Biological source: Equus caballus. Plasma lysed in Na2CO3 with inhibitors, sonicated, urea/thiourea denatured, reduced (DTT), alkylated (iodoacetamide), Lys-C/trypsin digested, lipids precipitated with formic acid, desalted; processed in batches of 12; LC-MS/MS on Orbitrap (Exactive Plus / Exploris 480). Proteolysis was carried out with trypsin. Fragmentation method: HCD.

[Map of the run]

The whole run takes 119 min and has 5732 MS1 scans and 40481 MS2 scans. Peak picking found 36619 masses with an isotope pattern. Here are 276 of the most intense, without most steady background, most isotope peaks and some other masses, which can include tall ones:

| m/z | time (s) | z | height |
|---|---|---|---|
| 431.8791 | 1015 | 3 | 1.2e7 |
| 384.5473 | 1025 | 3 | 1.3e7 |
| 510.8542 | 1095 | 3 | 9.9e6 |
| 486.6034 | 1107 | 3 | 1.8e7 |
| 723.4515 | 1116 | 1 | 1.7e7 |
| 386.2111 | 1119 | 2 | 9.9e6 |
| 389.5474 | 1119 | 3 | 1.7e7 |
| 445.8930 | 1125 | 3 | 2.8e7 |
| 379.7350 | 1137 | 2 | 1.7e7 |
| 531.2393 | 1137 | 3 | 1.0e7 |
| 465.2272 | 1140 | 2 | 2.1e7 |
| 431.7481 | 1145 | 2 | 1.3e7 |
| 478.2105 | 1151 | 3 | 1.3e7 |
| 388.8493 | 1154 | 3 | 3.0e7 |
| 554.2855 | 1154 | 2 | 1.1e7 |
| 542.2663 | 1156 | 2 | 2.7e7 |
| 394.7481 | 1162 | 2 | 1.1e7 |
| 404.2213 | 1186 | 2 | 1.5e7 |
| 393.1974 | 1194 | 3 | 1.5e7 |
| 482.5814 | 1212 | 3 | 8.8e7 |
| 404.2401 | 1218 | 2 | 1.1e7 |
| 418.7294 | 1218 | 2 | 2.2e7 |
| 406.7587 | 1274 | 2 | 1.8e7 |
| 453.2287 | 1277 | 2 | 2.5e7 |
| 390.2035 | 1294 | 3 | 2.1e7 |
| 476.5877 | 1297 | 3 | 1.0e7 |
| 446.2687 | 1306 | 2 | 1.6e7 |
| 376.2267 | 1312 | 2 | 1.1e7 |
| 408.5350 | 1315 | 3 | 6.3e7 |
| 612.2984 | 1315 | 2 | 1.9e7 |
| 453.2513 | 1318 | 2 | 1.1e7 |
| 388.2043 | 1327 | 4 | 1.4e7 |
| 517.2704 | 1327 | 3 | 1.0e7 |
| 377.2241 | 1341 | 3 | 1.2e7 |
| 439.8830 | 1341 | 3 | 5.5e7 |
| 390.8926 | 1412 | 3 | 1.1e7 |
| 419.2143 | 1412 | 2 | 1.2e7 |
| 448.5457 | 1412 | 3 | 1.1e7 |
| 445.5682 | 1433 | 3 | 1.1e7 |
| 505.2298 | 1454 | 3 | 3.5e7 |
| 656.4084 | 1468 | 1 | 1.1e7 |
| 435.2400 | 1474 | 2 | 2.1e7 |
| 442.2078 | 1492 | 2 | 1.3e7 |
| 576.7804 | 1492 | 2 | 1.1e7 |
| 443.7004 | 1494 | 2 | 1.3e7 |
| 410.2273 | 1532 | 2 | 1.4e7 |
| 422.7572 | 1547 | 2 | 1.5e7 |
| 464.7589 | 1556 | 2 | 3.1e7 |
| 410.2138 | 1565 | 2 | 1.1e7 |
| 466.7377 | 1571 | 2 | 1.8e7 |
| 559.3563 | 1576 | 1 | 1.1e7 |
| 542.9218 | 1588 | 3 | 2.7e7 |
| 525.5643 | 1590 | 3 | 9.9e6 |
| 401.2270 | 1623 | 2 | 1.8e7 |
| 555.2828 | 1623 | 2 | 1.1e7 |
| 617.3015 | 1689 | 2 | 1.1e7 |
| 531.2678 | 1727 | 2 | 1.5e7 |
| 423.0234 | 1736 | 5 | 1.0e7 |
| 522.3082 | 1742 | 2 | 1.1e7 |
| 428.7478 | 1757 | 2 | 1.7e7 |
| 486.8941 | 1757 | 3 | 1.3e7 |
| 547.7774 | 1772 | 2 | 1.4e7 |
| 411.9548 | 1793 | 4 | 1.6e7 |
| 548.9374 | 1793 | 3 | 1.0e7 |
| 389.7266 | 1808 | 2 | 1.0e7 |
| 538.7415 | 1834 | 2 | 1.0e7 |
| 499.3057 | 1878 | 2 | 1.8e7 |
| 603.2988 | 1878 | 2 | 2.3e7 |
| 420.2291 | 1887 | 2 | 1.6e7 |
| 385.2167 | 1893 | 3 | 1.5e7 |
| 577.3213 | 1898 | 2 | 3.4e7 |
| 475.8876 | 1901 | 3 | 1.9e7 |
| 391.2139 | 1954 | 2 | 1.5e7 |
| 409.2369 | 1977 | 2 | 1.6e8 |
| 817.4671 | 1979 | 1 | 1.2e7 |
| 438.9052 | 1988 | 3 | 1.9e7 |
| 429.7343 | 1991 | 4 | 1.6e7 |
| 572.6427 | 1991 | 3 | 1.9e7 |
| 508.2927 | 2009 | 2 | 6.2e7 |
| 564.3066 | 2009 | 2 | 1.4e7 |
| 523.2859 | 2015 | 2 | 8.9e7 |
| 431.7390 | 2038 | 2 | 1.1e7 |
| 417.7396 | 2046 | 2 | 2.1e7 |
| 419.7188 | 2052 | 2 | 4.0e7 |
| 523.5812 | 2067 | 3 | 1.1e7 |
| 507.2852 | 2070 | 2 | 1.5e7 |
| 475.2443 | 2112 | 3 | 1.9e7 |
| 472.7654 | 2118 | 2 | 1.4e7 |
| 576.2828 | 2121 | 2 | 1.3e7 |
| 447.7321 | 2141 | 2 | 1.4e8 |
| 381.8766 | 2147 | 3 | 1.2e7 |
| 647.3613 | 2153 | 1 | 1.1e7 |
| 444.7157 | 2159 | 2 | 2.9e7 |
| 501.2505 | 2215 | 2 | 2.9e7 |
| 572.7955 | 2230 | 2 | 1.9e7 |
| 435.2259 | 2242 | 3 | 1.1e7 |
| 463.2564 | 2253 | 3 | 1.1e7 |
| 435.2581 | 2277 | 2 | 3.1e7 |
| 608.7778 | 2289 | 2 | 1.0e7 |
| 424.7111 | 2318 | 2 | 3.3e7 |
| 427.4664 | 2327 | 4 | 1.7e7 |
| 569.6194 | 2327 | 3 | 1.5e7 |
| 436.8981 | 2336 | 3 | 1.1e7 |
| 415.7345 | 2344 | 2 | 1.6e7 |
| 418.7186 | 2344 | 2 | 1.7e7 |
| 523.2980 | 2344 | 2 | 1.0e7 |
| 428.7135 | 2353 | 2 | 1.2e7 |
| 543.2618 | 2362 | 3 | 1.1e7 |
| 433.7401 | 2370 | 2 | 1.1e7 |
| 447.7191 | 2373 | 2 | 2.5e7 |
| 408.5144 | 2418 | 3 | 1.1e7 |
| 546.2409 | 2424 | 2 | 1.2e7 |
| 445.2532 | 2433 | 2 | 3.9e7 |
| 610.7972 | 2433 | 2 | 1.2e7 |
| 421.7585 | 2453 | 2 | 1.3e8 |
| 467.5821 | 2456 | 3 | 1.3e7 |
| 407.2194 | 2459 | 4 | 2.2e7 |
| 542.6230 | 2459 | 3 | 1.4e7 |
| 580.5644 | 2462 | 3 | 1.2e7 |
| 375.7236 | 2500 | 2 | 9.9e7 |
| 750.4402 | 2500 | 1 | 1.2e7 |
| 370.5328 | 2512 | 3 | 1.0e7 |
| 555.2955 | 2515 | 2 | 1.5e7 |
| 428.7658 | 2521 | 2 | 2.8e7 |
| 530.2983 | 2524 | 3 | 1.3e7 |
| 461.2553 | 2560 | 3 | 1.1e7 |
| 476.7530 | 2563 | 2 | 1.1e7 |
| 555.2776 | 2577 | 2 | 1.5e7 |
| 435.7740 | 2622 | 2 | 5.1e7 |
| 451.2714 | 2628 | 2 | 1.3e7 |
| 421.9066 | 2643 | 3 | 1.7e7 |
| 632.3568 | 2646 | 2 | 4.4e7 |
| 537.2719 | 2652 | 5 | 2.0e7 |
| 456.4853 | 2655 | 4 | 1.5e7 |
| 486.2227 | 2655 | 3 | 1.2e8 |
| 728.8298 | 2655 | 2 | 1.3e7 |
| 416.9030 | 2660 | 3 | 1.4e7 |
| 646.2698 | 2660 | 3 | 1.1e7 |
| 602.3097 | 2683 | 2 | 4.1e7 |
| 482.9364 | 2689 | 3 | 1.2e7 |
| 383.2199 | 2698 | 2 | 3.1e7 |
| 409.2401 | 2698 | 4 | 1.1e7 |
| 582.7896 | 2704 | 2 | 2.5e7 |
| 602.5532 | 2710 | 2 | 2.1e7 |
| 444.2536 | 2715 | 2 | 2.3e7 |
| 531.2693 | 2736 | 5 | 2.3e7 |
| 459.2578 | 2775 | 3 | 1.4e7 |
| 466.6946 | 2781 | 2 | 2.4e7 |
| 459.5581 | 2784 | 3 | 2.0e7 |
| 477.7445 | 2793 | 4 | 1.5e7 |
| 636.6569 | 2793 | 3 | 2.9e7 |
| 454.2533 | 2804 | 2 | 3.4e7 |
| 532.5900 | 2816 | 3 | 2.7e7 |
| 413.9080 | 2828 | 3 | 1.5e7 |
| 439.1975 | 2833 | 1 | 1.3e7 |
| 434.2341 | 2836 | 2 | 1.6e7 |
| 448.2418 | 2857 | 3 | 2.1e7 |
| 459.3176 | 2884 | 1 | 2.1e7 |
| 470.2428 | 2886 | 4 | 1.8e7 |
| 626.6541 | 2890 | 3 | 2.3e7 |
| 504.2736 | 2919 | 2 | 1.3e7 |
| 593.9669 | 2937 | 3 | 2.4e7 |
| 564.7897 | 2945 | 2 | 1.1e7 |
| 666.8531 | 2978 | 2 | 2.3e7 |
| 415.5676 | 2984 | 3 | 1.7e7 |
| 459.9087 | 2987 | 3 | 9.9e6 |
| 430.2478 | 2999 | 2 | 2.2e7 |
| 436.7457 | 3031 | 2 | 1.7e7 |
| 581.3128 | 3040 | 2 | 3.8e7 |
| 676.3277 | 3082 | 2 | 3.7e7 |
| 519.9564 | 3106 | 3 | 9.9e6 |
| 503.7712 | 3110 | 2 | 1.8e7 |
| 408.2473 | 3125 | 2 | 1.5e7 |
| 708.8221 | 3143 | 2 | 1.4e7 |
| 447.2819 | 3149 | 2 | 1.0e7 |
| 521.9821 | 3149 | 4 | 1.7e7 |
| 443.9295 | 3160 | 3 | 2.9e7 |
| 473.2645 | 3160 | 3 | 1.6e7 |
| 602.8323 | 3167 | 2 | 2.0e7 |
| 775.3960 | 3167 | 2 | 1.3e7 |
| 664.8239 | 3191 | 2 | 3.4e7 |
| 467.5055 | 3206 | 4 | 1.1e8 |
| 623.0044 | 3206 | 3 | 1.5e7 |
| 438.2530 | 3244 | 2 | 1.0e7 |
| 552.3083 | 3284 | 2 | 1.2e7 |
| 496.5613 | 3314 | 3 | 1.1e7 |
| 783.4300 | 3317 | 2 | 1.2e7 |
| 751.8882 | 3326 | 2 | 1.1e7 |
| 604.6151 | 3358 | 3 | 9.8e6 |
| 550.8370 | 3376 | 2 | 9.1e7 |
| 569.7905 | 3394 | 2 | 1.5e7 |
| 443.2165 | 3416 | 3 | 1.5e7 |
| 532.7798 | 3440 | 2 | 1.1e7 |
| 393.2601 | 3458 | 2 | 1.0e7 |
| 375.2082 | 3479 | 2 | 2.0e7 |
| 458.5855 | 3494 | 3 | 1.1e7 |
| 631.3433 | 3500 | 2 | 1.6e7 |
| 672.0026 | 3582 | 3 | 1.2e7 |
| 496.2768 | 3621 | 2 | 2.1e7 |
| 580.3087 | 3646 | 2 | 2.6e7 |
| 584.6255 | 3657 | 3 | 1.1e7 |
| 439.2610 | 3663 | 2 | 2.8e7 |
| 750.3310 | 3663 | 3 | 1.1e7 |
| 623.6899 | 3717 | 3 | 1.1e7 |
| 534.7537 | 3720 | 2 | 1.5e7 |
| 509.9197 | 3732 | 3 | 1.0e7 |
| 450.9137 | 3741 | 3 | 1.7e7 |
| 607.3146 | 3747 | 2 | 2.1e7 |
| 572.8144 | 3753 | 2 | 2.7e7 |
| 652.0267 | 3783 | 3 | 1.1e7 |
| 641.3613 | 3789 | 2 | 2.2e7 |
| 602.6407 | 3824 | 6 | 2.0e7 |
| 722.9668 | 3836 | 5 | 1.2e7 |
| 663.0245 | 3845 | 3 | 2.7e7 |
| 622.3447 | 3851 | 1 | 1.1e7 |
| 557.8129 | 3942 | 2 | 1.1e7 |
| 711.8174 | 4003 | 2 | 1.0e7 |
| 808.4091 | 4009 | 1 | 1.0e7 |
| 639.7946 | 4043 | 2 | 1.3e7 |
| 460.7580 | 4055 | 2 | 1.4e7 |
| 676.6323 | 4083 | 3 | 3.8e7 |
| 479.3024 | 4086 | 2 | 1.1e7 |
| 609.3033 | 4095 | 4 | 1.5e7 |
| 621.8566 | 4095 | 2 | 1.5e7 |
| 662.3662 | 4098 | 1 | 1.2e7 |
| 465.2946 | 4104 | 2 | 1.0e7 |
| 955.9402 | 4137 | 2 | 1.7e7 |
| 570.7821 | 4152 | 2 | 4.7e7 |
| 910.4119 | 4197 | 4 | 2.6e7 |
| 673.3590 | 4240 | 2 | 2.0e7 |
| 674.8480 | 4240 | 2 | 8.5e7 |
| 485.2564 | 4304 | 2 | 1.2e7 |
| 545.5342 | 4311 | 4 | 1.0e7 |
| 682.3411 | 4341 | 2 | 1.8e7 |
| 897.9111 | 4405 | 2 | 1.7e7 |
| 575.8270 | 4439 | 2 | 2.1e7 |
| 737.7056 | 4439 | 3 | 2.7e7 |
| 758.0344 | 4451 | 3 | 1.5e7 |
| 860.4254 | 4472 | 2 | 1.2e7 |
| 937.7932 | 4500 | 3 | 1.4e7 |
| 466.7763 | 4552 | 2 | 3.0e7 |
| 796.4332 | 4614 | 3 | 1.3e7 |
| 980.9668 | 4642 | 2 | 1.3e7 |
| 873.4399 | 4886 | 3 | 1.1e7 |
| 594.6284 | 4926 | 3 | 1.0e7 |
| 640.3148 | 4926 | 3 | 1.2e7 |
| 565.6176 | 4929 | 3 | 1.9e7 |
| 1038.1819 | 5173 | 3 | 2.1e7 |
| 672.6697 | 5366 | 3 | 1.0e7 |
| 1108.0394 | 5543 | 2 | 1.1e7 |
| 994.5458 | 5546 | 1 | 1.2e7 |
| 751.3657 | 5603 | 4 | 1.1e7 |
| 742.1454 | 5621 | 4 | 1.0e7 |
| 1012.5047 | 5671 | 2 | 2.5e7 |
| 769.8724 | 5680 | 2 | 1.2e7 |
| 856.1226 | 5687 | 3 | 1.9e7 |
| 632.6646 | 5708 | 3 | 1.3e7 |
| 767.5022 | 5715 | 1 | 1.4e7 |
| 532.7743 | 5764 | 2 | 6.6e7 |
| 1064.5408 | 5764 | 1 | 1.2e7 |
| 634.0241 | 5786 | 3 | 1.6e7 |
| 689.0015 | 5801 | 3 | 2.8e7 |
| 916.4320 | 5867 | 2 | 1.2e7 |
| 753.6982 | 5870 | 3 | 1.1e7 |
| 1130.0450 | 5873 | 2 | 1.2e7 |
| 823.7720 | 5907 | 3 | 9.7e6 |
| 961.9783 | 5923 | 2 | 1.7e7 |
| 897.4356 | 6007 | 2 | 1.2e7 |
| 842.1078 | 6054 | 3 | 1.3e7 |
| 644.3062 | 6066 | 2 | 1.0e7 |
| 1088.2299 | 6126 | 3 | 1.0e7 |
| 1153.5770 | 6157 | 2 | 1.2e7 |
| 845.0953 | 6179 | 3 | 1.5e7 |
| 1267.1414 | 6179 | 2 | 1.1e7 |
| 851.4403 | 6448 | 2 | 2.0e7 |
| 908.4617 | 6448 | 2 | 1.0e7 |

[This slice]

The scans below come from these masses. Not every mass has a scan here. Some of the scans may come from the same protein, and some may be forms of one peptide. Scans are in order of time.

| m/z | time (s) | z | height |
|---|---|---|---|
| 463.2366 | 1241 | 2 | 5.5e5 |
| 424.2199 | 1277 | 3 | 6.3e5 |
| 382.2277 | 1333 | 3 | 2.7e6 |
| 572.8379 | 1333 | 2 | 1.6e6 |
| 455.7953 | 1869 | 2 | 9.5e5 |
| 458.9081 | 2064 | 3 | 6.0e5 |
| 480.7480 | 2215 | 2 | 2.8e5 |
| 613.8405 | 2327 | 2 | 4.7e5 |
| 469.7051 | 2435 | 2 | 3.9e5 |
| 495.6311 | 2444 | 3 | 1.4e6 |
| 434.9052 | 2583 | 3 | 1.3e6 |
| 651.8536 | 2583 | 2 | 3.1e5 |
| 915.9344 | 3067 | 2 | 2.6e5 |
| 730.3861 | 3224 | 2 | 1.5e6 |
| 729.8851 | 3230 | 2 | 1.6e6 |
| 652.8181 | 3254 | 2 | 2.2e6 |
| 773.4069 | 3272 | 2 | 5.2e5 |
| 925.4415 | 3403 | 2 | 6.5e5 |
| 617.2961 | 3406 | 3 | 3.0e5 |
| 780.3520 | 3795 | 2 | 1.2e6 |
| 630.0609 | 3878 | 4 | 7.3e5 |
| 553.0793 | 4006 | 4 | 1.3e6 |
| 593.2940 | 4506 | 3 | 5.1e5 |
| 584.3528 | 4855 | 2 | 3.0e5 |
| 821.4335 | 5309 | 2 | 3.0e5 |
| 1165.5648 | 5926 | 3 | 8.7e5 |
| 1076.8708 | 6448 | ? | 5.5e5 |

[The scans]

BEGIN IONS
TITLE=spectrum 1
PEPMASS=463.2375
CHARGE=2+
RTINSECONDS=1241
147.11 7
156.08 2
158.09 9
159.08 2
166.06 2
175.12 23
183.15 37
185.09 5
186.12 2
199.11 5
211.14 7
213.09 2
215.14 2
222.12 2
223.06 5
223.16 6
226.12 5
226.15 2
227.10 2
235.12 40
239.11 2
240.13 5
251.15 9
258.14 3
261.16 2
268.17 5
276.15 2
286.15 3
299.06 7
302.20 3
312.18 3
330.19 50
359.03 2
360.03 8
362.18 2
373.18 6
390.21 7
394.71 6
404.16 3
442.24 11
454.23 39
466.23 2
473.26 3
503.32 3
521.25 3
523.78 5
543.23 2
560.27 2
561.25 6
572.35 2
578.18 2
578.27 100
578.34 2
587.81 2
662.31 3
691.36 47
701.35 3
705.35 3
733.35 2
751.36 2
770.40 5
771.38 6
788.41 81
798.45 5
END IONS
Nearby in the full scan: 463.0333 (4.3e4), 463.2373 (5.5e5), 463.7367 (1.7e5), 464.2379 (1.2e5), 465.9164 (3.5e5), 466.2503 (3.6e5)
Leading candidate: HPIGMSGAR, probability 0.99
From: Acetyl-CoA acetyltransferase, mitochondrial (ACAT1, F7CE45)
Assigned peaks:
158.09 y1-NH3
175.12 y1
183.15 internal PI-CO
211.14 internal PI
235.12 b2
268.17 internal PIG
286.15 y3-NH3
330.19 b3-H2O
373.18 y4-NH3
390.21 y4
394.71 y8++
454.23 precursor-H2O++
521.25 y5
560.27 y6-H2O
561.25 y6-NH3
578.27 y6
662.31 b7-H2O
691.36 y7
733.35 b8-H2O
751.36 b8
770.40 y8-H2O
771.38 y8-NH3
788.41 y8

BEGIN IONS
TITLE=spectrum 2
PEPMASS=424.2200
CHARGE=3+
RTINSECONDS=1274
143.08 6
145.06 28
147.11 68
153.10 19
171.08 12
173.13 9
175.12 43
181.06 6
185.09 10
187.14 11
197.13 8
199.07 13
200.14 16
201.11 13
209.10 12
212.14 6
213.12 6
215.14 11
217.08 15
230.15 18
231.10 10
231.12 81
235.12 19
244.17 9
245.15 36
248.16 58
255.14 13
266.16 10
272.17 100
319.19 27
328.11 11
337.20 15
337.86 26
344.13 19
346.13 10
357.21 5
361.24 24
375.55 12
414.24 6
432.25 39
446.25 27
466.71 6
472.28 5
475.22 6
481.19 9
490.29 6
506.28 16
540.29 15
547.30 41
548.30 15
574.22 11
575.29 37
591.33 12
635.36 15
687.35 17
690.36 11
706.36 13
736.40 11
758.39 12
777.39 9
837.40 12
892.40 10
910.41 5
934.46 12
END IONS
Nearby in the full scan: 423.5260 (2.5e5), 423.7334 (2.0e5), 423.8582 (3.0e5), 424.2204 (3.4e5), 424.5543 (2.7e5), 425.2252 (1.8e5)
Leading candidate: AKHPMDTEITK, probability 0.99
From: AP-2 complex subunit alpha (AP2A2, A0A9L0R5S8)
Assigned peaks:
147.11 y1
200.14 b2
230.15 y2-H2O
248.16 y2
319.19 b3-H2O
328.11 internal DTE-H2O
337.20 b3
344.13 internal PMD
346.13 internal DTE
361.24 y3
472.28 y4-H2O
481.19 internal HPMD
490.29 y4
574.22 internal PMDTE
591.33 y5
706.36 y6
837.40 y7
892.40 b8-H2O
910.41 b8
934.46 y8

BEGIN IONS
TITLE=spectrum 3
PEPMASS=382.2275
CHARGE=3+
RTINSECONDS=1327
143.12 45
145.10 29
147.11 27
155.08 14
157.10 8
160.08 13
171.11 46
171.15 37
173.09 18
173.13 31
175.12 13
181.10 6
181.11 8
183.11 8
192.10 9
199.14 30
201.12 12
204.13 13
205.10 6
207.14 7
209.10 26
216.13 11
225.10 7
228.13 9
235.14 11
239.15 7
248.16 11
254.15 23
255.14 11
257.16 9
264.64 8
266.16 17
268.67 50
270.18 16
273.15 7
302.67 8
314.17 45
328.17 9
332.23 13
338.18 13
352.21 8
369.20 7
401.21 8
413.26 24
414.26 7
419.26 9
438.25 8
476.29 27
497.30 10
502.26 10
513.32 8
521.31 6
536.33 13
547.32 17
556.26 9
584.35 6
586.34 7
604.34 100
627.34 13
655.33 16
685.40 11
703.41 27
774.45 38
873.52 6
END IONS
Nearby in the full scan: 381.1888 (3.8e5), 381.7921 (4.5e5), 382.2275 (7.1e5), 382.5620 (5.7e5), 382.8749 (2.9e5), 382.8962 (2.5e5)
Leading candidate: ATVVAVGAGSKGK, probability 0.99
From: 10 kDa heat shock protein, mitochondrial (HSPE1, A0A9L0SWR6)
Assigned peaks:
145.10 a2
147.11 y1
155.08 b2-H2O
173.09 b2
204.13 y2
228.13 internal AVG
254.15 b3-H2O
255.14 internal GSK-H2O
270.18 internal VVA
273.15 internal GSK
302.67 y7++
332.23 y3
352.21 y8++
419.26 y4
476.29 y5
547.32 y6
586.34 y7-H2O
604.34 y7
685.40 y8-H2O
703.41 y8
774.45 y9
873.52 y10

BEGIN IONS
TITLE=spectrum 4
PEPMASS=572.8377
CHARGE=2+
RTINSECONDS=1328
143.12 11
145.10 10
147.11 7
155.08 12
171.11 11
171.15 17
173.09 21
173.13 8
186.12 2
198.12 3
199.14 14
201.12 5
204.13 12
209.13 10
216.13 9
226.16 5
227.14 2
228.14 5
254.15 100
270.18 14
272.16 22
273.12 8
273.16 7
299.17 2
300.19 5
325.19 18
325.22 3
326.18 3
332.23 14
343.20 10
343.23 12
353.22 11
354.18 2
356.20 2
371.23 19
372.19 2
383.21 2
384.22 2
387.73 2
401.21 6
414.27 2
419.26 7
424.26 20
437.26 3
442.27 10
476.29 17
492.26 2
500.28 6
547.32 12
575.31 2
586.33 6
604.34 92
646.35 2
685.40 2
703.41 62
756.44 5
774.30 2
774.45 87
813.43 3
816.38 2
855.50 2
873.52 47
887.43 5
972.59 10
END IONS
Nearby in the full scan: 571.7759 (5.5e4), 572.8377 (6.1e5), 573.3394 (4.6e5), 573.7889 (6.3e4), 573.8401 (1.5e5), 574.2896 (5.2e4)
Same neutral mass as scan 3, in a different charge state and at about the same time. Recurring here: scan 3's y3, y4, y5, y6, y7, y8, y9 and y10.
Leading candidate: ATVVAVGAGSKGK, probability 0.99
From: 10 kDa heat shock protein, mitochondrial (HSPE1, A0A9L0SWR6)
Assigned peaks:
143.12 internal VA-CO
145.10 a2
147.11 y1
155.08 b2-H2O
171.11 internal VA
171.15 internal VV-CO
173.09 b2
173.13 internal TV-CO
186.12 y2-H2O
198.12 internal SK-H2O
199.14 internal VV
201.12 internal TV
204.13 y2
216.13 internal SK
228.14 internal AVG
254.15 b3-H2O
270.18 internal VVA
272.16 b3
273.12 internal GAGS
273.16 internal GSK
299.17 internal AVGA
300.19 internal TVV
332.23 y3
343.23 a4
353.22 b4-H2O
371.23 b4
387.73 y9++
414.27 a5
419.26 y4
424.26 b5-H2O
437.26 y10++
442.27 b5
476.29 y5
547.32 y6
586.33 y7-H2O
604.34 y7
685.40 y8-H2O
703.41 y8
756.44 y9-H2O
774.45 y9
855.50 y10-H2O
873.52 y10
972.59 y11

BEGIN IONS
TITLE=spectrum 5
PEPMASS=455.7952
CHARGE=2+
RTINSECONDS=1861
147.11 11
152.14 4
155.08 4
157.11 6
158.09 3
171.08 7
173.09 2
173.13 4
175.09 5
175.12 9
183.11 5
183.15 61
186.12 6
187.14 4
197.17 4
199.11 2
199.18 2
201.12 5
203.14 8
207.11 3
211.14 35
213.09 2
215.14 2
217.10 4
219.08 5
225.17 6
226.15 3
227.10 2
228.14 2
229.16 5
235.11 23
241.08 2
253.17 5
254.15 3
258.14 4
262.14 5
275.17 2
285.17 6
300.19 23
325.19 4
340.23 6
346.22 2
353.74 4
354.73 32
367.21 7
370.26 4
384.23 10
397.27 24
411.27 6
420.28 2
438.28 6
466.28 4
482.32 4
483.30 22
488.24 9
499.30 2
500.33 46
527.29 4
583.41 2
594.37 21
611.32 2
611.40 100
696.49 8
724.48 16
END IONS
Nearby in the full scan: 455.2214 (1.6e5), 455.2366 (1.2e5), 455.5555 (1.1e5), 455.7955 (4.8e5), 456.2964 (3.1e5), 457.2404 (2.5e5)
Leading candidate: RLNVKPLA, probability 0.98
From: Acetyl-CoA acetyltransferase, mitochondrial (ACAT1, F7CE45)
Assigned peaks:
203.14 y2
253.17 b2-NH3
300.19 y3
346.22 b6-NH3++
354.73 b6++
367.21 b3-NH3
384.23 b3
411.27 b7++
466.28 b4-NH3
483.30 b4
594.37 b5-NH3
611.40 b5

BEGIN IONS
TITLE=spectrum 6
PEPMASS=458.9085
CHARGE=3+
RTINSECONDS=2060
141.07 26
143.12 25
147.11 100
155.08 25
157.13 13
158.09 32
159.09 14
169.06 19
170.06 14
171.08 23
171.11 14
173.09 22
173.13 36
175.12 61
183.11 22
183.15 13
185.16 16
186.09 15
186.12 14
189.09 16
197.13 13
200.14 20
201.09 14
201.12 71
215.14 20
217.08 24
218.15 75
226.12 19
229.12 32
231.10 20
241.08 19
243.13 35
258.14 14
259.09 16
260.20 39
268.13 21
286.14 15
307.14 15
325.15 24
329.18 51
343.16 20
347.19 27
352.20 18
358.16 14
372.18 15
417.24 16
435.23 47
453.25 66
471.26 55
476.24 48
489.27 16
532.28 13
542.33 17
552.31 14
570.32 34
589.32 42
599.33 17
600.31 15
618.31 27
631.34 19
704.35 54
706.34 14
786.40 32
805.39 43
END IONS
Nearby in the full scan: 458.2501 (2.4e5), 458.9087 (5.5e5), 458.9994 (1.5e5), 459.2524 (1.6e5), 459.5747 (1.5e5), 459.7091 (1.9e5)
Leading candidate: KGPSTVTDLEEAK, probability 0.99
From: AP-2 complex subunit alpha (AP2A2, A0A9L0R5S8)
Assigned peaks:
147.11 y1
155.08 internal GP
171.08 internal ST-H2O
173.09 internal EA-CO
186.12 b2
189.09 internal ST
200.14 y2-H2O
201.09 internal EA
201.12 y2-NH3
215.14 internal LE-CO
217.08 internal TD
218.15 y2
229.12 internal DL
231.10 internal EE-CO
241.08 internal EE-H2O
243.13 internal LE
259.09 internal EE
268.13 internal PST-H2O
286.14 internal PST
329.18 y3-H2O
343.16 internal GPST
347.19 y3
352.20 b4-H2O
358.16 internal DLE
372.18 internal LEE
453.25 b5-H2O
471.26 b5
476.24 y4
542.33 a6
552.31 b6-H2O
570.32 b6
589.32 y5
704.35 y6
786.40 b8
805.39 y7

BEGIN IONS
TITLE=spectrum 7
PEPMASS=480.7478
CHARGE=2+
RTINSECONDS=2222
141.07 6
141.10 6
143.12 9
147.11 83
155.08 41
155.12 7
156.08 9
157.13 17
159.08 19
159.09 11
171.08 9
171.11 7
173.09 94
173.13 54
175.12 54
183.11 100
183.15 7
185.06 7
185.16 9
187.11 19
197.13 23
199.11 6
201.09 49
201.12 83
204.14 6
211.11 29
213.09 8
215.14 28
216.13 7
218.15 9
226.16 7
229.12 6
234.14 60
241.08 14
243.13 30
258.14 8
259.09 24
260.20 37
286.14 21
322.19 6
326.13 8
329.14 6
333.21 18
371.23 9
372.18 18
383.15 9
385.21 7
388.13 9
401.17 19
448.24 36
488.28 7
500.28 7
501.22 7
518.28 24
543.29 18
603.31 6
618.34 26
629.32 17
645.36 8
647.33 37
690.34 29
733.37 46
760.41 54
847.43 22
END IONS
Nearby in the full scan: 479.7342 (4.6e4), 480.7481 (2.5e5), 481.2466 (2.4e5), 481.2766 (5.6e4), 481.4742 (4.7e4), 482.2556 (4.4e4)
Leading candidate: AEIEEELK, probability 0.50; alternatively AELEEELK, probability 0.50
From: Protein phosphatase 1 regulatory subunit (PPP1R12C, A0A9L0SBF6)
Assigned peaks for the first candidate:
147.11 y1
173.09 a2
201.09 b2
260.20 y2
371.23 y3-H2O
372.18 internal EIE
388.13 internal EEE
500.28 y4-H2O
518.28 y4
629.32 y5-H2O
647.33 y5
760.41 y6

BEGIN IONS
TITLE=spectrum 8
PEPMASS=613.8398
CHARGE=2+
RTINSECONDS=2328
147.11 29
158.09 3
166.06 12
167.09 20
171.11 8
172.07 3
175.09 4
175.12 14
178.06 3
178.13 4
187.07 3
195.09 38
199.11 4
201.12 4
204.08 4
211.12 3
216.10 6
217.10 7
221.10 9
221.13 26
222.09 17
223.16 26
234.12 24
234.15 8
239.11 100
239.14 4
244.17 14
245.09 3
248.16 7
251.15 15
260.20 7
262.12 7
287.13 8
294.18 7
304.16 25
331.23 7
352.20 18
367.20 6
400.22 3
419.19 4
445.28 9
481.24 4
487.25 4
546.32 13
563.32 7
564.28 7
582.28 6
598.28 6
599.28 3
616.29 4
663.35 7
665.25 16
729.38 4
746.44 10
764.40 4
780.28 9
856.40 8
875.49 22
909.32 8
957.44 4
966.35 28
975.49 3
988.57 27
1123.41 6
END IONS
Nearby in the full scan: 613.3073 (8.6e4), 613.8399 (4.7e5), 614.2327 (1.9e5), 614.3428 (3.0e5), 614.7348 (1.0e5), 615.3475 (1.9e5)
Leading candidate: THIETVTNALK, probability 0.99
From: AP-2 complex subunit alpha (AP2A2, A0A9L0R5S8)
Assigned peaks:
147.11 y1
211.12 a2
221.10 b2-H2O
239.11 b2
260.20 y2
287.13 internal TNA
331.23 y3
352.20 b3
400.22 internal TNAL
445.28 y4
481.24 b4
546.32 y5
563.32 y10++
564.28 b5-H2O
582.28 b5
663.35 b6-H2O
746.44 y7
764.40 b7-H2O
875.49 y8
988.57 y9

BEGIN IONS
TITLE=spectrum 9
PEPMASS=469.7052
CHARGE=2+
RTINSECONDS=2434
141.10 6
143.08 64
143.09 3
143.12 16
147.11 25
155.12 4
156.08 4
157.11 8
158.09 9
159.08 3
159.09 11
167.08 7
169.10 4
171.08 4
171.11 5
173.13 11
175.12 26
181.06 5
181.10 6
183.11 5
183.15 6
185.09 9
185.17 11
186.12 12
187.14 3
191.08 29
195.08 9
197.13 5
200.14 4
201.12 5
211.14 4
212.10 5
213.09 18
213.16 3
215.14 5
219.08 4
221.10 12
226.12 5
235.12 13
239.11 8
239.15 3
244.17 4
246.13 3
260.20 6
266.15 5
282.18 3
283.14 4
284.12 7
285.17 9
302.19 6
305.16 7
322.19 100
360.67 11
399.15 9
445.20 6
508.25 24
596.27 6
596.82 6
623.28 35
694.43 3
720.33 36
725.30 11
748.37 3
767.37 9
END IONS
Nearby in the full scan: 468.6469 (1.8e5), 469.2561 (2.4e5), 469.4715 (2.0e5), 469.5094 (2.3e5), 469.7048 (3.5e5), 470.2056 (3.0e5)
Leading candidate: SMPDADFR, probability 0.98
From: Dihydropteridine reductase (QDPR, A0A9L0RIL5)
Assigned peaks:
157.11 y1-H2O
158.09 y1-NH3
175.12 y1
191.08 a2
219.08 b2
284.12 internal PDA
305.16 y2-NH3
322.19 y2
360.67 y6++
508.25 y4
623.28 y5
720.33 y6

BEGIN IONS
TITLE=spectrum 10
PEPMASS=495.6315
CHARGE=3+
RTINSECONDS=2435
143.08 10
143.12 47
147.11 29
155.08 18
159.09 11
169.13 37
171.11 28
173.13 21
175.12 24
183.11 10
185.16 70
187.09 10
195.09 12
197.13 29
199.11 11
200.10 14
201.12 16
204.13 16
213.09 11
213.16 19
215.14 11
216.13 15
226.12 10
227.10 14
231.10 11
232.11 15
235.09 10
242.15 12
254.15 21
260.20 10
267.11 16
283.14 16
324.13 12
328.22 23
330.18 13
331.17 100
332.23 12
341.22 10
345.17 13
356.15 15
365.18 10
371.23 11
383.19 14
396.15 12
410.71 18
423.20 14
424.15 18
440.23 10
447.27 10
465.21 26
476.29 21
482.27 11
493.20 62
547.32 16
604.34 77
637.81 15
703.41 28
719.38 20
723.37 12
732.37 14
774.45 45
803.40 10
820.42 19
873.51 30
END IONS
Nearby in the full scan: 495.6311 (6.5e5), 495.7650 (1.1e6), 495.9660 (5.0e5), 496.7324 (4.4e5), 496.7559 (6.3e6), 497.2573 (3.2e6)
Relative to scan 4, the neutral mass is about 340.21 Da heavier. The peaks in common include that scan's y2, y3, y5, y6, y7, y8, y9 and y10.
Leading candidate: VLQATVVAVGAGSKGK, probability 0.99
From: 10 kDa heat shock protein, mitochondrial (HSPE1, A0A9L0SWR6)
Assigned peaks:
147.11 y1
185.16 a2
204.13 y2
213.16 b2
332.23 y3
341.22 b3
371.23 internal ATVV
476.29 y5
547.32 y6
604.34 y7
703.41 y8
774.45 y9
873.51 y10

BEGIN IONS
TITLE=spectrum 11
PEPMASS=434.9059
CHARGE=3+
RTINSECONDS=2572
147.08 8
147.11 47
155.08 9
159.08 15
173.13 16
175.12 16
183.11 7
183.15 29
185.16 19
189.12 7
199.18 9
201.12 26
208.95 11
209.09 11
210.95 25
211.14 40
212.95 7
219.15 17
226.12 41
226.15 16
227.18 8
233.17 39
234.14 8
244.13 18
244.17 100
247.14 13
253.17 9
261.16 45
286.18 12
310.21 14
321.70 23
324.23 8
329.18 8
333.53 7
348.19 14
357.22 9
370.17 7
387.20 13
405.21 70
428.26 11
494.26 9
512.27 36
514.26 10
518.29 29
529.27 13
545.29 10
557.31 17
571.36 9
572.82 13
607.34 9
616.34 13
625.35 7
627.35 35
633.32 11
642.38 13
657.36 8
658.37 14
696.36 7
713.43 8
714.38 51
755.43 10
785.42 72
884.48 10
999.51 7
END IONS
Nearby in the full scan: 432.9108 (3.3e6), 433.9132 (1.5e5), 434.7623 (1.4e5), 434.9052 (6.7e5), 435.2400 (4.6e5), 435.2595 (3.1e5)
Leading candidate: ASLRELDLGSNK, probability 0.99
From: Ribonuclease inhibitor (RNH1, A0A3Q2GW51)
Assigned peaks:
147.11 y1
159.08 b2
173.13 internal SL-CO
183.11 internal SL-H2O
201.12 internal SL
244.13 y2-NH3
244.17 a3
261.16 y2
348.19 y3
357.22 internal SLR
387.20 y4-H2O
405.21 y4
428.26 b4
514.26 internal RELD
518.29 y5
557.31 b5
572.82 y10++
616.34 y11++
633.32 y6
785.42 b7

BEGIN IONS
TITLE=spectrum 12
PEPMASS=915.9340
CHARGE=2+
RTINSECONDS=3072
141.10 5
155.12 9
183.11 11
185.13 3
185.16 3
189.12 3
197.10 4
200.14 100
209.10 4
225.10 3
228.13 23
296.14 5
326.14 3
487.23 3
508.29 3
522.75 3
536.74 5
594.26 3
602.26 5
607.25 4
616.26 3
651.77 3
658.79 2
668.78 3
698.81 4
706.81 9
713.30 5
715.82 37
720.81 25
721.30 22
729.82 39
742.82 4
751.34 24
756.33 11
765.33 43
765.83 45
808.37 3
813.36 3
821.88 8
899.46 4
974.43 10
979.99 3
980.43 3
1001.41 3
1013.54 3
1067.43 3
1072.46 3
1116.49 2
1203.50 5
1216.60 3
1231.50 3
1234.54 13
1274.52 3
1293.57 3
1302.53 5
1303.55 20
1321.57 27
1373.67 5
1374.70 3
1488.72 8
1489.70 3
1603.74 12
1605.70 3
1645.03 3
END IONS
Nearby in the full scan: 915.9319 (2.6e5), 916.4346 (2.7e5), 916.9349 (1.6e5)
Leading candidate: NIDDGTSDRPYSHALVA, probability 0.99
From: 60S ribosomal protein L27 (RPL27, F7D8K7)
Assigned peaks:
185.13 internal AL
189.12 y2
197.10 internal SH-CO
200.14 a2
209.10 internal HA
225.10 internal SH
228.13 b2
296.14 internal SHA
616.26 b6
720.81 b13-H2O++
721.30 b13-NH3++
729.82 b13++
756.33 b14-H2O++
765.33 b14++
765.83 b14++ isotope
813.36 b15-NH3++
821.88 b15++
1234.54 b11
1293.57 a12
1303.55 b12-H2O
1321.57 b12
1373.67 y13
1603.74 y15

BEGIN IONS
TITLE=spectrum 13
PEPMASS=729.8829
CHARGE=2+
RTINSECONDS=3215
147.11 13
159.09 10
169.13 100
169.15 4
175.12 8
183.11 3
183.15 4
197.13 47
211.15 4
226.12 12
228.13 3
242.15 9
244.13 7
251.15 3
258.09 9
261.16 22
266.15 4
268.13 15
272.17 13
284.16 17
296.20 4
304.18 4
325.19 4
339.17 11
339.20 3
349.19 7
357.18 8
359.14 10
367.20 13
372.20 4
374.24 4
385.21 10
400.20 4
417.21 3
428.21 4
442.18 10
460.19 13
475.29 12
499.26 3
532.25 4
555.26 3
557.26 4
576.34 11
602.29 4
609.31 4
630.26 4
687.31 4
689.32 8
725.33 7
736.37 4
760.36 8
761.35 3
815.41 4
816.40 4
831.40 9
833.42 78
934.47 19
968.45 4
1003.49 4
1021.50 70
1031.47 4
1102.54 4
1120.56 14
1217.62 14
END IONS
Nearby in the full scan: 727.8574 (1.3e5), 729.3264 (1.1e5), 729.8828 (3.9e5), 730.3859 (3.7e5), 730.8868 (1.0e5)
Leading candidate: AGLPVSTPC(cam)TTINK, probability 0.99
From: Acetyl-CoA acetyltransferase, mitochondrial (ACAT1, F7CE45)
Assigned peaks:
147.11 y1
169.13 internal PV-CO
183.15 internal LP-CO
197.13 internal PV
211.15 internal LP
228.13 internal IN
242.15 b3
244.13 y2-NH3
258.09 internal PC(cam)
261.16 y2
266.15 internal PVS-H2O
284.16 internal PVS
339.20 b4
359.14 internal TPC(cam)
374.24 y3
385.21 internal PVST
417.21 y7++
460.19 internal TPC(cam)T
475.29 y4
576.34 y5
609.31 y11++
687.31 internal PC(cam)TTIN
736.37 y6
815.41 y7-H2O
816.40 y7-NH3
833.42 y7
934.47 y8
1003.49 y9-H2O
1021.50 y9
1120.56 y10
1217.62 y11

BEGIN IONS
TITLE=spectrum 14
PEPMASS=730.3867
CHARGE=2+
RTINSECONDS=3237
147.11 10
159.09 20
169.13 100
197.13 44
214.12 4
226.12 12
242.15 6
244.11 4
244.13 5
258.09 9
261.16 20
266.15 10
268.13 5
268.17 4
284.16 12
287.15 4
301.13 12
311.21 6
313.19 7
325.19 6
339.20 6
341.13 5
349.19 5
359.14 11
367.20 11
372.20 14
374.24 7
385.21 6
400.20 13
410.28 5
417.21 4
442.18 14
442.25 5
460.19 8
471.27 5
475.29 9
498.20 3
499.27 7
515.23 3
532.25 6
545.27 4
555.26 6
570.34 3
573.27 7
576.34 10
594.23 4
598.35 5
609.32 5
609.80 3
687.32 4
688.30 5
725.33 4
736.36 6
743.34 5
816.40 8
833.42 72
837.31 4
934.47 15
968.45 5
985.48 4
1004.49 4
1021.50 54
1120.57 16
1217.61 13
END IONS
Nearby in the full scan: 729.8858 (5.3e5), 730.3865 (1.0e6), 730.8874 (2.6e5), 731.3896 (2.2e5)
Leading candidate: AGLPVSTPC(cam)TTINK isolated at M+1, probability 0.99
From: Acetyl-CoA acetyltransferase, mitochondrial (ACAT1, F7CE45)
Assigned peaks:
147.11 y1
242.15 b3
244.13 y2-NH3
261.16 y2
266.15 internal PVS-H2O
268.17 internal GLP
284.16 internal PVS
311.21 a4
339.20 b4
341.13 internal TPC(cam)-H2O
359.14 internal TPC(cam)
374.24 y3
385.21 internal PVST
417.21 y7++
460.19 internal TPC(cam)T
475.29 y4
573.27 internal PC(cam)TTI
576.34 y5
609.32 y11++
687.32 internal PC(cam)TTIN
736.36 y6
833.42 y7
934.47 y8
1021.50 y9
1120.57 y10
1217.61 y11

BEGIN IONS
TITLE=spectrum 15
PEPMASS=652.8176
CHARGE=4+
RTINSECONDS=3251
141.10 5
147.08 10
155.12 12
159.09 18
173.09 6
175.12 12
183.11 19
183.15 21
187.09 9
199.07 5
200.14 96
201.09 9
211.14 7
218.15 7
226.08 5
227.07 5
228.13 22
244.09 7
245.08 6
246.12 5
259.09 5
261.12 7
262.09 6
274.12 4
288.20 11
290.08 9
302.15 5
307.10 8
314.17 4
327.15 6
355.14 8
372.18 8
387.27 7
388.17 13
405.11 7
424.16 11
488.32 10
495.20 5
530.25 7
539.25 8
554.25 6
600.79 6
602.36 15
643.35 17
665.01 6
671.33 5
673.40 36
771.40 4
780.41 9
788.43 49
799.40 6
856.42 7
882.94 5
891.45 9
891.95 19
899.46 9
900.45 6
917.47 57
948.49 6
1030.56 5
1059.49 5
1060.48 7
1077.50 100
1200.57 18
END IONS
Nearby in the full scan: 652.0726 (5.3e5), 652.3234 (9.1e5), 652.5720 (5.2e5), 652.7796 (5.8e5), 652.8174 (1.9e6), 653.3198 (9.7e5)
Leading candidate: no confident match

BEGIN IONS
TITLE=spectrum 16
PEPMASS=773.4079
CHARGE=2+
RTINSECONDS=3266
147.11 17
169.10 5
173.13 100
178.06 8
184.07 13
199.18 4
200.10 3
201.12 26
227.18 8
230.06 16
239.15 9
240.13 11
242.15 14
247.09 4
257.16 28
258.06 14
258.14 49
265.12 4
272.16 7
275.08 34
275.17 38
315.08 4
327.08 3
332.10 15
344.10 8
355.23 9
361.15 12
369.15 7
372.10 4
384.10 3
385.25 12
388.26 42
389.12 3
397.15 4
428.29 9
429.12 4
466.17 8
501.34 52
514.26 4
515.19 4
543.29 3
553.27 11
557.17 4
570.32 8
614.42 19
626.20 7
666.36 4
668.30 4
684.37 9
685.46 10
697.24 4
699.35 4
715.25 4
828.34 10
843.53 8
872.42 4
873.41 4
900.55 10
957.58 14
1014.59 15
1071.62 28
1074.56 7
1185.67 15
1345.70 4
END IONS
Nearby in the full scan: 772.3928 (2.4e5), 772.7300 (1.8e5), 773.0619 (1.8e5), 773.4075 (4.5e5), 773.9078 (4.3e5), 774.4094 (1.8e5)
Leading candidate: SIC(cam)NGGGGASAILIQK, probability 0.99
From: Acetyl-CoA acetyltransferase, mitochondrial (ACAT1, F7CE45)
Assigned peaks:
147.11 y1
173.13 a2
199.18 internal IL-CO
201.12 b2
227.18 internal IL
242.15 internal IQ
247.09 internal C(cam)N-CO
257.16 y2-H2O
258.14 y2-NH3
272.16 internal SAI
275.08 internal C(cam)N
275.17 y2
332.10 internal C(cam)NG
355.23 internal LIQ
361.15 b3
385.25 internal SAIL
388.26 y3
389.12 internal C(cam)NGG
501.34 y4
515.19 b5-NH3
614.42 y5
685.46 y6
843.53 y8
900.55 y9
957.58 y10
1014.59 y11
1071.62 y12
1185.67 y13
1345.70 y14

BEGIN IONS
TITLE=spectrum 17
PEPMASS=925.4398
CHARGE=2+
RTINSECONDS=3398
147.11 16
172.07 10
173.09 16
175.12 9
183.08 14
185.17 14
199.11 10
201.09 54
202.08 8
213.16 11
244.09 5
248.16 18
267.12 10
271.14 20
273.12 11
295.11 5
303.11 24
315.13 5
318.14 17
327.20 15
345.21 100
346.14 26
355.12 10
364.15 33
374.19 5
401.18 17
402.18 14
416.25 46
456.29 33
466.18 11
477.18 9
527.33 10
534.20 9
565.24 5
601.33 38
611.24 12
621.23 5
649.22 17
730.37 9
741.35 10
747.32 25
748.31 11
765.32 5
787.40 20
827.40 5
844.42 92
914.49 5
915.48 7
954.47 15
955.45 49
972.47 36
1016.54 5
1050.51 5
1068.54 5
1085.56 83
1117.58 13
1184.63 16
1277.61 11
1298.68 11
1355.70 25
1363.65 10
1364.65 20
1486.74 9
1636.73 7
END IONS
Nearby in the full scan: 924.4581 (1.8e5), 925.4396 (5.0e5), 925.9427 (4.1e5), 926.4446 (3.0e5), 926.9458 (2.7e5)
Leading candidate: EAYMGNVLQGGEGQAPTK, probability 0.99
From: Acetyl-CoA acetyltransferase, mitochondrial (ACAT1, F7CE45)
Assigned peaks:
147.11 y1
172.07 internal GN
173.09 a2
183.08 b2-H2O
185.17 internal VL-CO
199.11 internal PT
201.09 b2
213.16 internal VL
244.09 internal GGE
248.16 y2
267.12 internal YM-CO
271.14 internal GNV
295.11 internal YM
303.11 internal MGN
315.13 internal EGQ
327.20 y3-H2O
345.21 y3
346.14 b3-H2O
364.15 b3
402.18 internal MGNV
416.25 y4
466.18 internal YMGN
477.18 b4-H2O
534.20 b5-H2O
601.33 y6
649.22 b6-NH3
730.37 y7
747.32 b7-H2O
765.32 b7
787.40 y8
844.42 y9
954.47 y10-H2O
955.45 y10-NH3
972.47 y10
1068.54 y11-NH3
1085.56 y11
1184.63 y12
1298.68 y13
1355.70 y14
1486.74 y15

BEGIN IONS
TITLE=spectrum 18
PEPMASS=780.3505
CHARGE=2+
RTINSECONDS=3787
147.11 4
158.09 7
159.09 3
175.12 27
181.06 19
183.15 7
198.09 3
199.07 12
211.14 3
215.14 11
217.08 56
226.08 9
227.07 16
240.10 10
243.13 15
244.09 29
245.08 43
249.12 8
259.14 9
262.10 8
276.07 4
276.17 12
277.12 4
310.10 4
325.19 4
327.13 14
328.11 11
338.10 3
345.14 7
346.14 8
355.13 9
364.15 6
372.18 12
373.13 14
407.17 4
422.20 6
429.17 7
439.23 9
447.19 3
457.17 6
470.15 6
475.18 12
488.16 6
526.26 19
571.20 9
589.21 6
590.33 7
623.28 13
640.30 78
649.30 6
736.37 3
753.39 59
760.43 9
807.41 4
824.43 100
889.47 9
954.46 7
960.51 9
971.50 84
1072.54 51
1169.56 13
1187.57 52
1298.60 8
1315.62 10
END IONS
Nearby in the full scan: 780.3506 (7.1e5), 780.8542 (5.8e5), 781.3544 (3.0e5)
Leading candidate: DEQDTFAINSYTR, probability 0.99
From: Acetyl-CoA acetyltransferase, mitochondrial (ACAT1, F7CE45)
Assigned peaks:
158.09 y1-NH3
175.12 y1
217.08 a2
227.07 b2-H2O
244.09 internal QD
245.08 b2
249.12 internal TF
259.14 y2-NH3
276.17 y2
345.14 a3
346.14 internal DTF-H2O
355.13 b3-H2O
364.15 internal DTF
373.13 b3
422.20 y3-NH3
439.23 y3
470.15 b4-H2O
488.16 b4
526.26 y4
571.20 b5-H2O
589.21 b5
623.28 y5-NH3
640.30 y5
753.39 y6
807.41 y7-NH3
824.43 y7
971.50 y8
1072.54 y9
1169.56 y10-H2O
1187.57 y10
1298.60 y11-NH3
1315.62 y11

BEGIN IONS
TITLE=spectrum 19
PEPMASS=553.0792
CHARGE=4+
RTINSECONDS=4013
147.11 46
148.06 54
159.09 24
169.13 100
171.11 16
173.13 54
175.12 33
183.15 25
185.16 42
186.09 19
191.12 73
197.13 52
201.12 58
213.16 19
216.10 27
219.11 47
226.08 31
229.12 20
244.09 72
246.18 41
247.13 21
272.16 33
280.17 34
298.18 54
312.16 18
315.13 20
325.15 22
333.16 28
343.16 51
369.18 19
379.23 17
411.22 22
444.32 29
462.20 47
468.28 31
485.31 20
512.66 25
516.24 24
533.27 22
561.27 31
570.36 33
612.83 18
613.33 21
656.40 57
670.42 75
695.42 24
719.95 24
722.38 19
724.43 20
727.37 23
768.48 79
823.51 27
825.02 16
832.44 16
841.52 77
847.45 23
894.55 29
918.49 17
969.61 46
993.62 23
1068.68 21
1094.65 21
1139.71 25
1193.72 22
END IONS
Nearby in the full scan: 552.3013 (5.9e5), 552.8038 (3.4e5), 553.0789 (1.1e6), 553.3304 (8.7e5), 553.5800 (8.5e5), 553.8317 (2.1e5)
Leading candidate: FANEVIPVTVAVKGKPDVVVK, probability 0.99
From: Acetyl-CoA acetyltransferase, mitochondrial (ACAT1, F7CE45)
Assigned peaks:
147.11 y1
169.13 internal PV-CO
171.11 internal VA
173.13 y3++
185.16 internal VI-CO
186.09 internal AN
191.12 a2
197.13 internal PV
201.12 internal VT
213.16 internal VI
216.10 internal NE-CO
219.11 b2
226.08 internal NE-H2O
229.12 internal EV
244.09 internal NE
246.18 y2
272.16 internal TVA
280.17 internal PVT-H2O
298.18 internal PVT
312.16 internal PDV
315.13 internal ANE
325.15 internal NEV-H2O
333.16 b3
343.16 internal NEV
411.22 internal PDVV
444.32 y4
462.20 b4
468.28 internal PVTVA
485.31 y9++
512.66 y15+++
533.27 a5
561.27 b5
570.36 y11++
656.40 y6
670.42 y13++
719.95 y14++
768.48 y15++
823.51 y8-H2O
825.02 y16++
841.52 y8
969.61 y9
1068.68 y10
1139.71 y11

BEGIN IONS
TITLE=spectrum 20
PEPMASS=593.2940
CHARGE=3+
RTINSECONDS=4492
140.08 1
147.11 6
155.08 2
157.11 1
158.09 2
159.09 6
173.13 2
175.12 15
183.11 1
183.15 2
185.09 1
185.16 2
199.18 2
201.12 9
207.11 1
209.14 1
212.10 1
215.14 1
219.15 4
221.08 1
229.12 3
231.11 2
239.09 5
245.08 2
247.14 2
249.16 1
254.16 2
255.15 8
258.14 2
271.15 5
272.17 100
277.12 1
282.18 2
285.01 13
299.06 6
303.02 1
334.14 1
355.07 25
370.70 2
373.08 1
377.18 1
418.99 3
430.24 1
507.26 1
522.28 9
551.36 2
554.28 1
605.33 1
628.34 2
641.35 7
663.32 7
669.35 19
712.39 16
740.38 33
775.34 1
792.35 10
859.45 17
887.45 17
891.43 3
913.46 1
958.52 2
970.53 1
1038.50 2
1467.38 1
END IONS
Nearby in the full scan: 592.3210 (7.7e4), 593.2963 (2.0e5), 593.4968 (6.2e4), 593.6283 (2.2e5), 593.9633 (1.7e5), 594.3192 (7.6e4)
Leading candidate: RNPPGFAFVEFEDPR, probability 0.99
From: Serine/arginine-rich splicing factor 3 (SRSF3, A0A9L0T1R6)
Assigned peaks:
155.08 internal PG
157.11 y1-H2O
158.09 y1-NH3
175.12 y1
201.12 internal VE-CO
212.10 internal NP
219.15 internal FV-CO
229.12 internal VE
245.08 internal ED
247.14 internal FV
254.16 y2-H2O
255.15 y2-NH3
271.15 b2
272.17 y2
277.12 internal EF
370.70 b7++
522.28 b5
641.35 a6
663.32 y5
669.35 b6
712.39 a7
740.38 b7
792.35 y6
859.45 a8
887.45 b8
891.43 y7
1038.50 y8

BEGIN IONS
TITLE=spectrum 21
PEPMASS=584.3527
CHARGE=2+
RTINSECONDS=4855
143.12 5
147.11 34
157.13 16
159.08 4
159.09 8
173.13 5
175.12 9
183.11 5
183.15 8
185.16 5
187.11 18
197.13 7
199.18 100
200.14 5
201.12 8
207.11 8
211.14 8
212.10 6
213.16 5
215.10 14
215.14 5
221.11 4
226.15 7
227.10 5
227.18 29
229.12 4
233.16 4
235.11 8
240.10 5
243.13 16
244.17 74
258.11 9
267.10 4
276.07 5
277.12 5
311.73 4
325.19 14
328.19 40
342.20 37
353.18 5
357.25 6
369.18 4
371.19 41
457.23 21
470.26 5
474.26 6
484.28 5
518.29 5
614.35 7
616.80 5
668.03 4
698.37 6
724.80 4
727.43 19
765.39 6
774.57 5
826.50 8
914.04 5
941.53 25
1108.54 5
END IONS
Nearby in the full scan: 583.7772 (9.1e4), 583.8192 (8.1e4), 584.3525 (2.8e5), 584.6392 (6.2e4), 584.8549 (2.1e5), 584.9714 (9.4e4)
Leading candidate: ILDVLEQIPK, probability 0.99
From: NADH dehydrogenase [ubiquinone] 1 alpha subcomplex subunit 5 (K9KEN6)
Assigned peaks:
147.11 y1
183.15 internal IP-CO
185.16 internal VL-CO
187.11 internal DV-CO
199.18 a2
201.12 internal LD-CO
211.14 internal IP
213.16 internal VL
215.10 internal DV
215.14 internal LE-CO
226.15 y2-H2O
227.18 b2
229.12 internal LD
240.10 internal EQ-H2O
243.13 internal LE
244.17 y2
258.11 internal EQ
328.19 internal LDV
342.20 b3
357.25 y3
371.19 internal LEQ
457.23 internal DVLE
470.26 internal VLEQ
484.28 internal LEQI
614.35 y5
727.43 y6
826.50 y7
941.53 y8

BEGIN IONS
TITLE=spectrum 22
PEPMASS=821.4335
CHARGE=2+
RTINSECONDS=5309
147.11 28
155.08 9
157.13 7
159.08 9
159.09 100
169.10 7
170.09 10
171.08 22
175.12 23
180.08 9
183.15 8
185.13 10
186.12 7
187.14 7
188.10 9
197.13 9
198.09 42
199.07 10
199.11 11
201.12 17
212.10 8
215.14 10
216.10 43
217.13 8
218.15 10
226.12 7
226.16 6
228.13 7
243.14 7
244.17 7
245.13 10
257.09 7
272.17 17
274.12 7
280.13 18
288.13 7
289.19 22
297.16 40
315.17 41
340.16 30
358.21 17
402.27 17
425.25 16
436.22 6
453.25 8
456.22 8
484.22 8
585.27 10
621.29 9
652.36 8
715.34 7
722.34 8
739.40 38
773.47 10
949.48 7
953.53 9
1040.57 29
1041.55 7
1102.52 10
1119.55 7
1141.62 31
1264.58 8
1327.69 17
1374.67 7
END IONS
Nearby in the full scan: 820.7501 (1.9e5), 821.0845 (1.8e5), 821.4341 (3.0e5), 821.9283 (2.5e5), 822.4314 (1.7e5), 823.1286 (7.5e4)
Leading candidate: QSVWTSTISSYLAAK, probability 0.90
From: a variant or close relative of Dihydropteridine reductase (QDPR, A0A9L0RIL5)
Assigned peaks:
147.11 y1
157.13 internal LA-CO
159.09 immonium W
185.13 internal LA
187.14 internal TI-CO
188.10 a2
197.13 internal TI-H2O
198.09 b2-H2O
199.07 b2-NH3
201.12 y2-NH3
215.14 internal TI
216.10 b2
218.15 y2
288.13 internal WT
289.19 y3
297.16 b3-H2O
315.17 b3
402.27 y4
484.22 b4-NH3
585.27 b5-NH3
652.36 y6
739.40 y7
953.53 y9
1040.57 y10
1141.62 y11
1327.69 y12

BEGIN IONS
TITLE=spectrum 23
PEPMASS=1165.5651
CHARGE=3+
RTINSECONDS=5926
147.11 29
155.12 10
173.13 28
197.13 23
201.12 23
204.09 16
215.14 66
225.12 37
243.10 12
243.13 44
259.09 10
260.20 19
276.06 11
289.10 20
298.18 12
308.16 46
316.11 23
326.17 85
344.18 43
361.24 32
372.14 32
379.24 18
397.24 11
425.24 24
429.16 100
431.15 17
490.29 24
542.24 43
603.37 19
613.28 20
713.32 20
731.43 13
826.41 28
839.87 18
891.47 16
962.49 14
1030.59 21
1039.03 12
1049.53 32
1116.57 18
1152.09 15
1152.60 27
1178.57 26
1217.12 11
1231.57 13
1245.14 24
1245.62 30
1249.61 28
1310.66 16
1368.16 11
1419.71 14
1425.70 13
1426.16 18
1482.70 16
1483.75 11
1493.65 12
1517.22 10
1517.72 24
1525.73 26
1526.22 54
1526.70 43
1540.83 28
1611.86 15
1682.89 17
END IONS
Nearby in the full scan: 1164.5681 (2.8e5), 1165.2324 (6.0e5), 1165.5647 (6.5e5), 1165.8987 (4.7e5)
Leading candidate: ELTVSNNDMGEAGVRVLC(cam)QGLAESAC(cam)QLETLK isolated at M+2, probability 0.65; alternatively ELTVSNN(deam)DMGEAGVRVLC(cam)QGLAESAC(cam)QLETLK isolated at M+1, probability 0.20; alternatively ELTVSN(deam)NDMGEAGVRVLC(cam)QGLAESAC(cam)QLETLK isolated at M+1, probability 0.15
From: Ribonuclease inhibitor (RNH1, A0A3Q2GW51)
Assigned peaks for the first candidate:
147.11 y1
173.13 internal TV-CO
201.12 internal TV
215.14 a2
225.12 b2-H2O
243.13 b2
260.20 y2
289.10 internal C(cam)Q
326.17 b3-H2O
344.18 b3
361.24 y3
425.24 b4-H2O
431.15 internal SNND
490.29 y4
603.37 y5
731.43 y6
891.47 y7
962.49 y8
1049.53 y9
1116.57 y20++
1152.09 y21++
1152.60 y21++ isotope
1178.57 y10
1245.14 y23++
1249.61 y11
1310.66 y24++
1368.16 y25++
1419.71 y13
1517.22 y28-NH3++
1517.72 y28-NH3++ isotope
1525.73 y28++
1526.22 y28++ isotope

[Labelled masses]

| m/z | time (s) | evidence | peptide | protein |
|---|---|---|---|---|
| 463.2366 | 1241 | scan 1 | HPIGMSGAR | ACAT1 |
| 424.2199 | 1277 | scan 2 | AKHPMDTEITK | AP2A2 |
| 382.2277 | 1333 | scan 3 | ATVVAVGAGSKGK | HSPE1 |
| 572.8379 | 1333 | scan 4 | ATVVAVGAGSKGK | HSPE1 |
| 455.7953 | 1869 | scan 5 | RLNVKPLA | ACAT1 |
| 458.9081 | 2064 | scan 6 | KGPSTVTDLEEAK | AP2A2 |
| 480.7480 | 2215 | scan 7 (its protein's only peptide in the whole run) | AEIEEELK (I or L uncertain) | PPP1R12C (rests on one peptide) |
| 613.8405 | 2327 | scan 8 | THIETVTNALK | AP2A2 |
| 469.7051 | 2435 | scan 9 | SMPDADFR | QDPR |
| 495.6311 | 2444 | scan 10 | VLQATVVAVGAGSKGK | HSPE1 |
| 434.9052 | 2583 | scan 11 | ASLRELDLGSNK | RNH1 |
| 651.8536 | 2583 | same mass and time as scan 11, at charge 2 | ASLRELDLGSNK | RNH1 |
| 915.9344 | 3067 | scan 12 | NIDDGTSDRPYSHALVA | RPL27 |
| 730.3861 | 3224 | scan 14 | AGLPVSTPC(cam)TTINK isolated at M+1 | ACAT1 |
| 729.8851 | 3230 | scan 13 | AGLPVSTPC(cam)TTINK | ACAT1 |
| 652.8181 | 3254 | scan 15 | no label | - |
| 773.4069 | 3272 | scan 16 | SIC(cam)NGGGGASAILIQK | ACAT1 |
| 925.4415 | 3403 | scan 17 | EAYMGNVLQGGEGQAPTK | ACAT1 |
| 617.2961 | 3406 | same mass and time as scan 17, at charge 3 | EAYMGNVLQGGEGQAPTK | ACAT1 |
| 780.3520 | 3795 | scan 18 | DEQDTFAINSYTR | ACAT1 |
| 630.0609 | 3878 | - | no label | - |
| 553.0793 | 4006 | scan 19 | FANEVIPVTVAVKGKPDVVVK | ACAT1 |
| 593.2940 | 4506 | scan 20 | RNPPGFAFVEFEDPR | SRSF3 |
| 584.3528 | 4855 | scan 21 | ILDVLEQIPK | NADH dehydrogenase [ubiquinone] 1 alpha subcomplex subunit 5 (K9KEN6) |
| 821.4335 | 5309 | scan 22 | QSVWTSTISSYLAAK | a variant or close relative of QDPR |
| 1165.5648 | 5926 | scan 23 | ELTVSNNDMGEAGVRVLC(cam)QGLAESAC(cam)QLETLK isolated at M+2 (uncertain) | RNH1 |
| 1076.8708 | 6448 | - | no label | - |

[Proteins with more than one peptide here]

- Scans 1, 5, 13, 14, 16, 17, 18 and 19: 7 peptides of Acetyl-CoA acetyltransferase, mitochondrial (ACAT1, F7CE45). These scans cover residues 88-105, 111-124, 209-221, 231-251, 303-310, 385-393 and 411-426 of its 427 residues.
- Scans 2, 6 and 8: 3 peptides of AP-2 complex subunit alpha (AP2A2, A0A9L0R5S8). These scans cover residues 340-350, 592-604 and 828-838 of its 910 residues.
- Scans 3, 4 and 10: 2 peptides of 10 kDa heat shock protein, mitochondrial (HSPE1, A0A9L0SWR6). These scans cover residues 41-56 of its 99 residues.
- Scans 9 and 22: 2 peptides of Dihydropteridine reductase (QDPR, A0A9L0RIL5) or of its close relatives.
- Scans 11 and 23: 2 peptides of Ribonuclease inhibitor (RNH1, A0A3Q2GW51). These scans cover residues 396-427 and 449-460 of its 683 residues.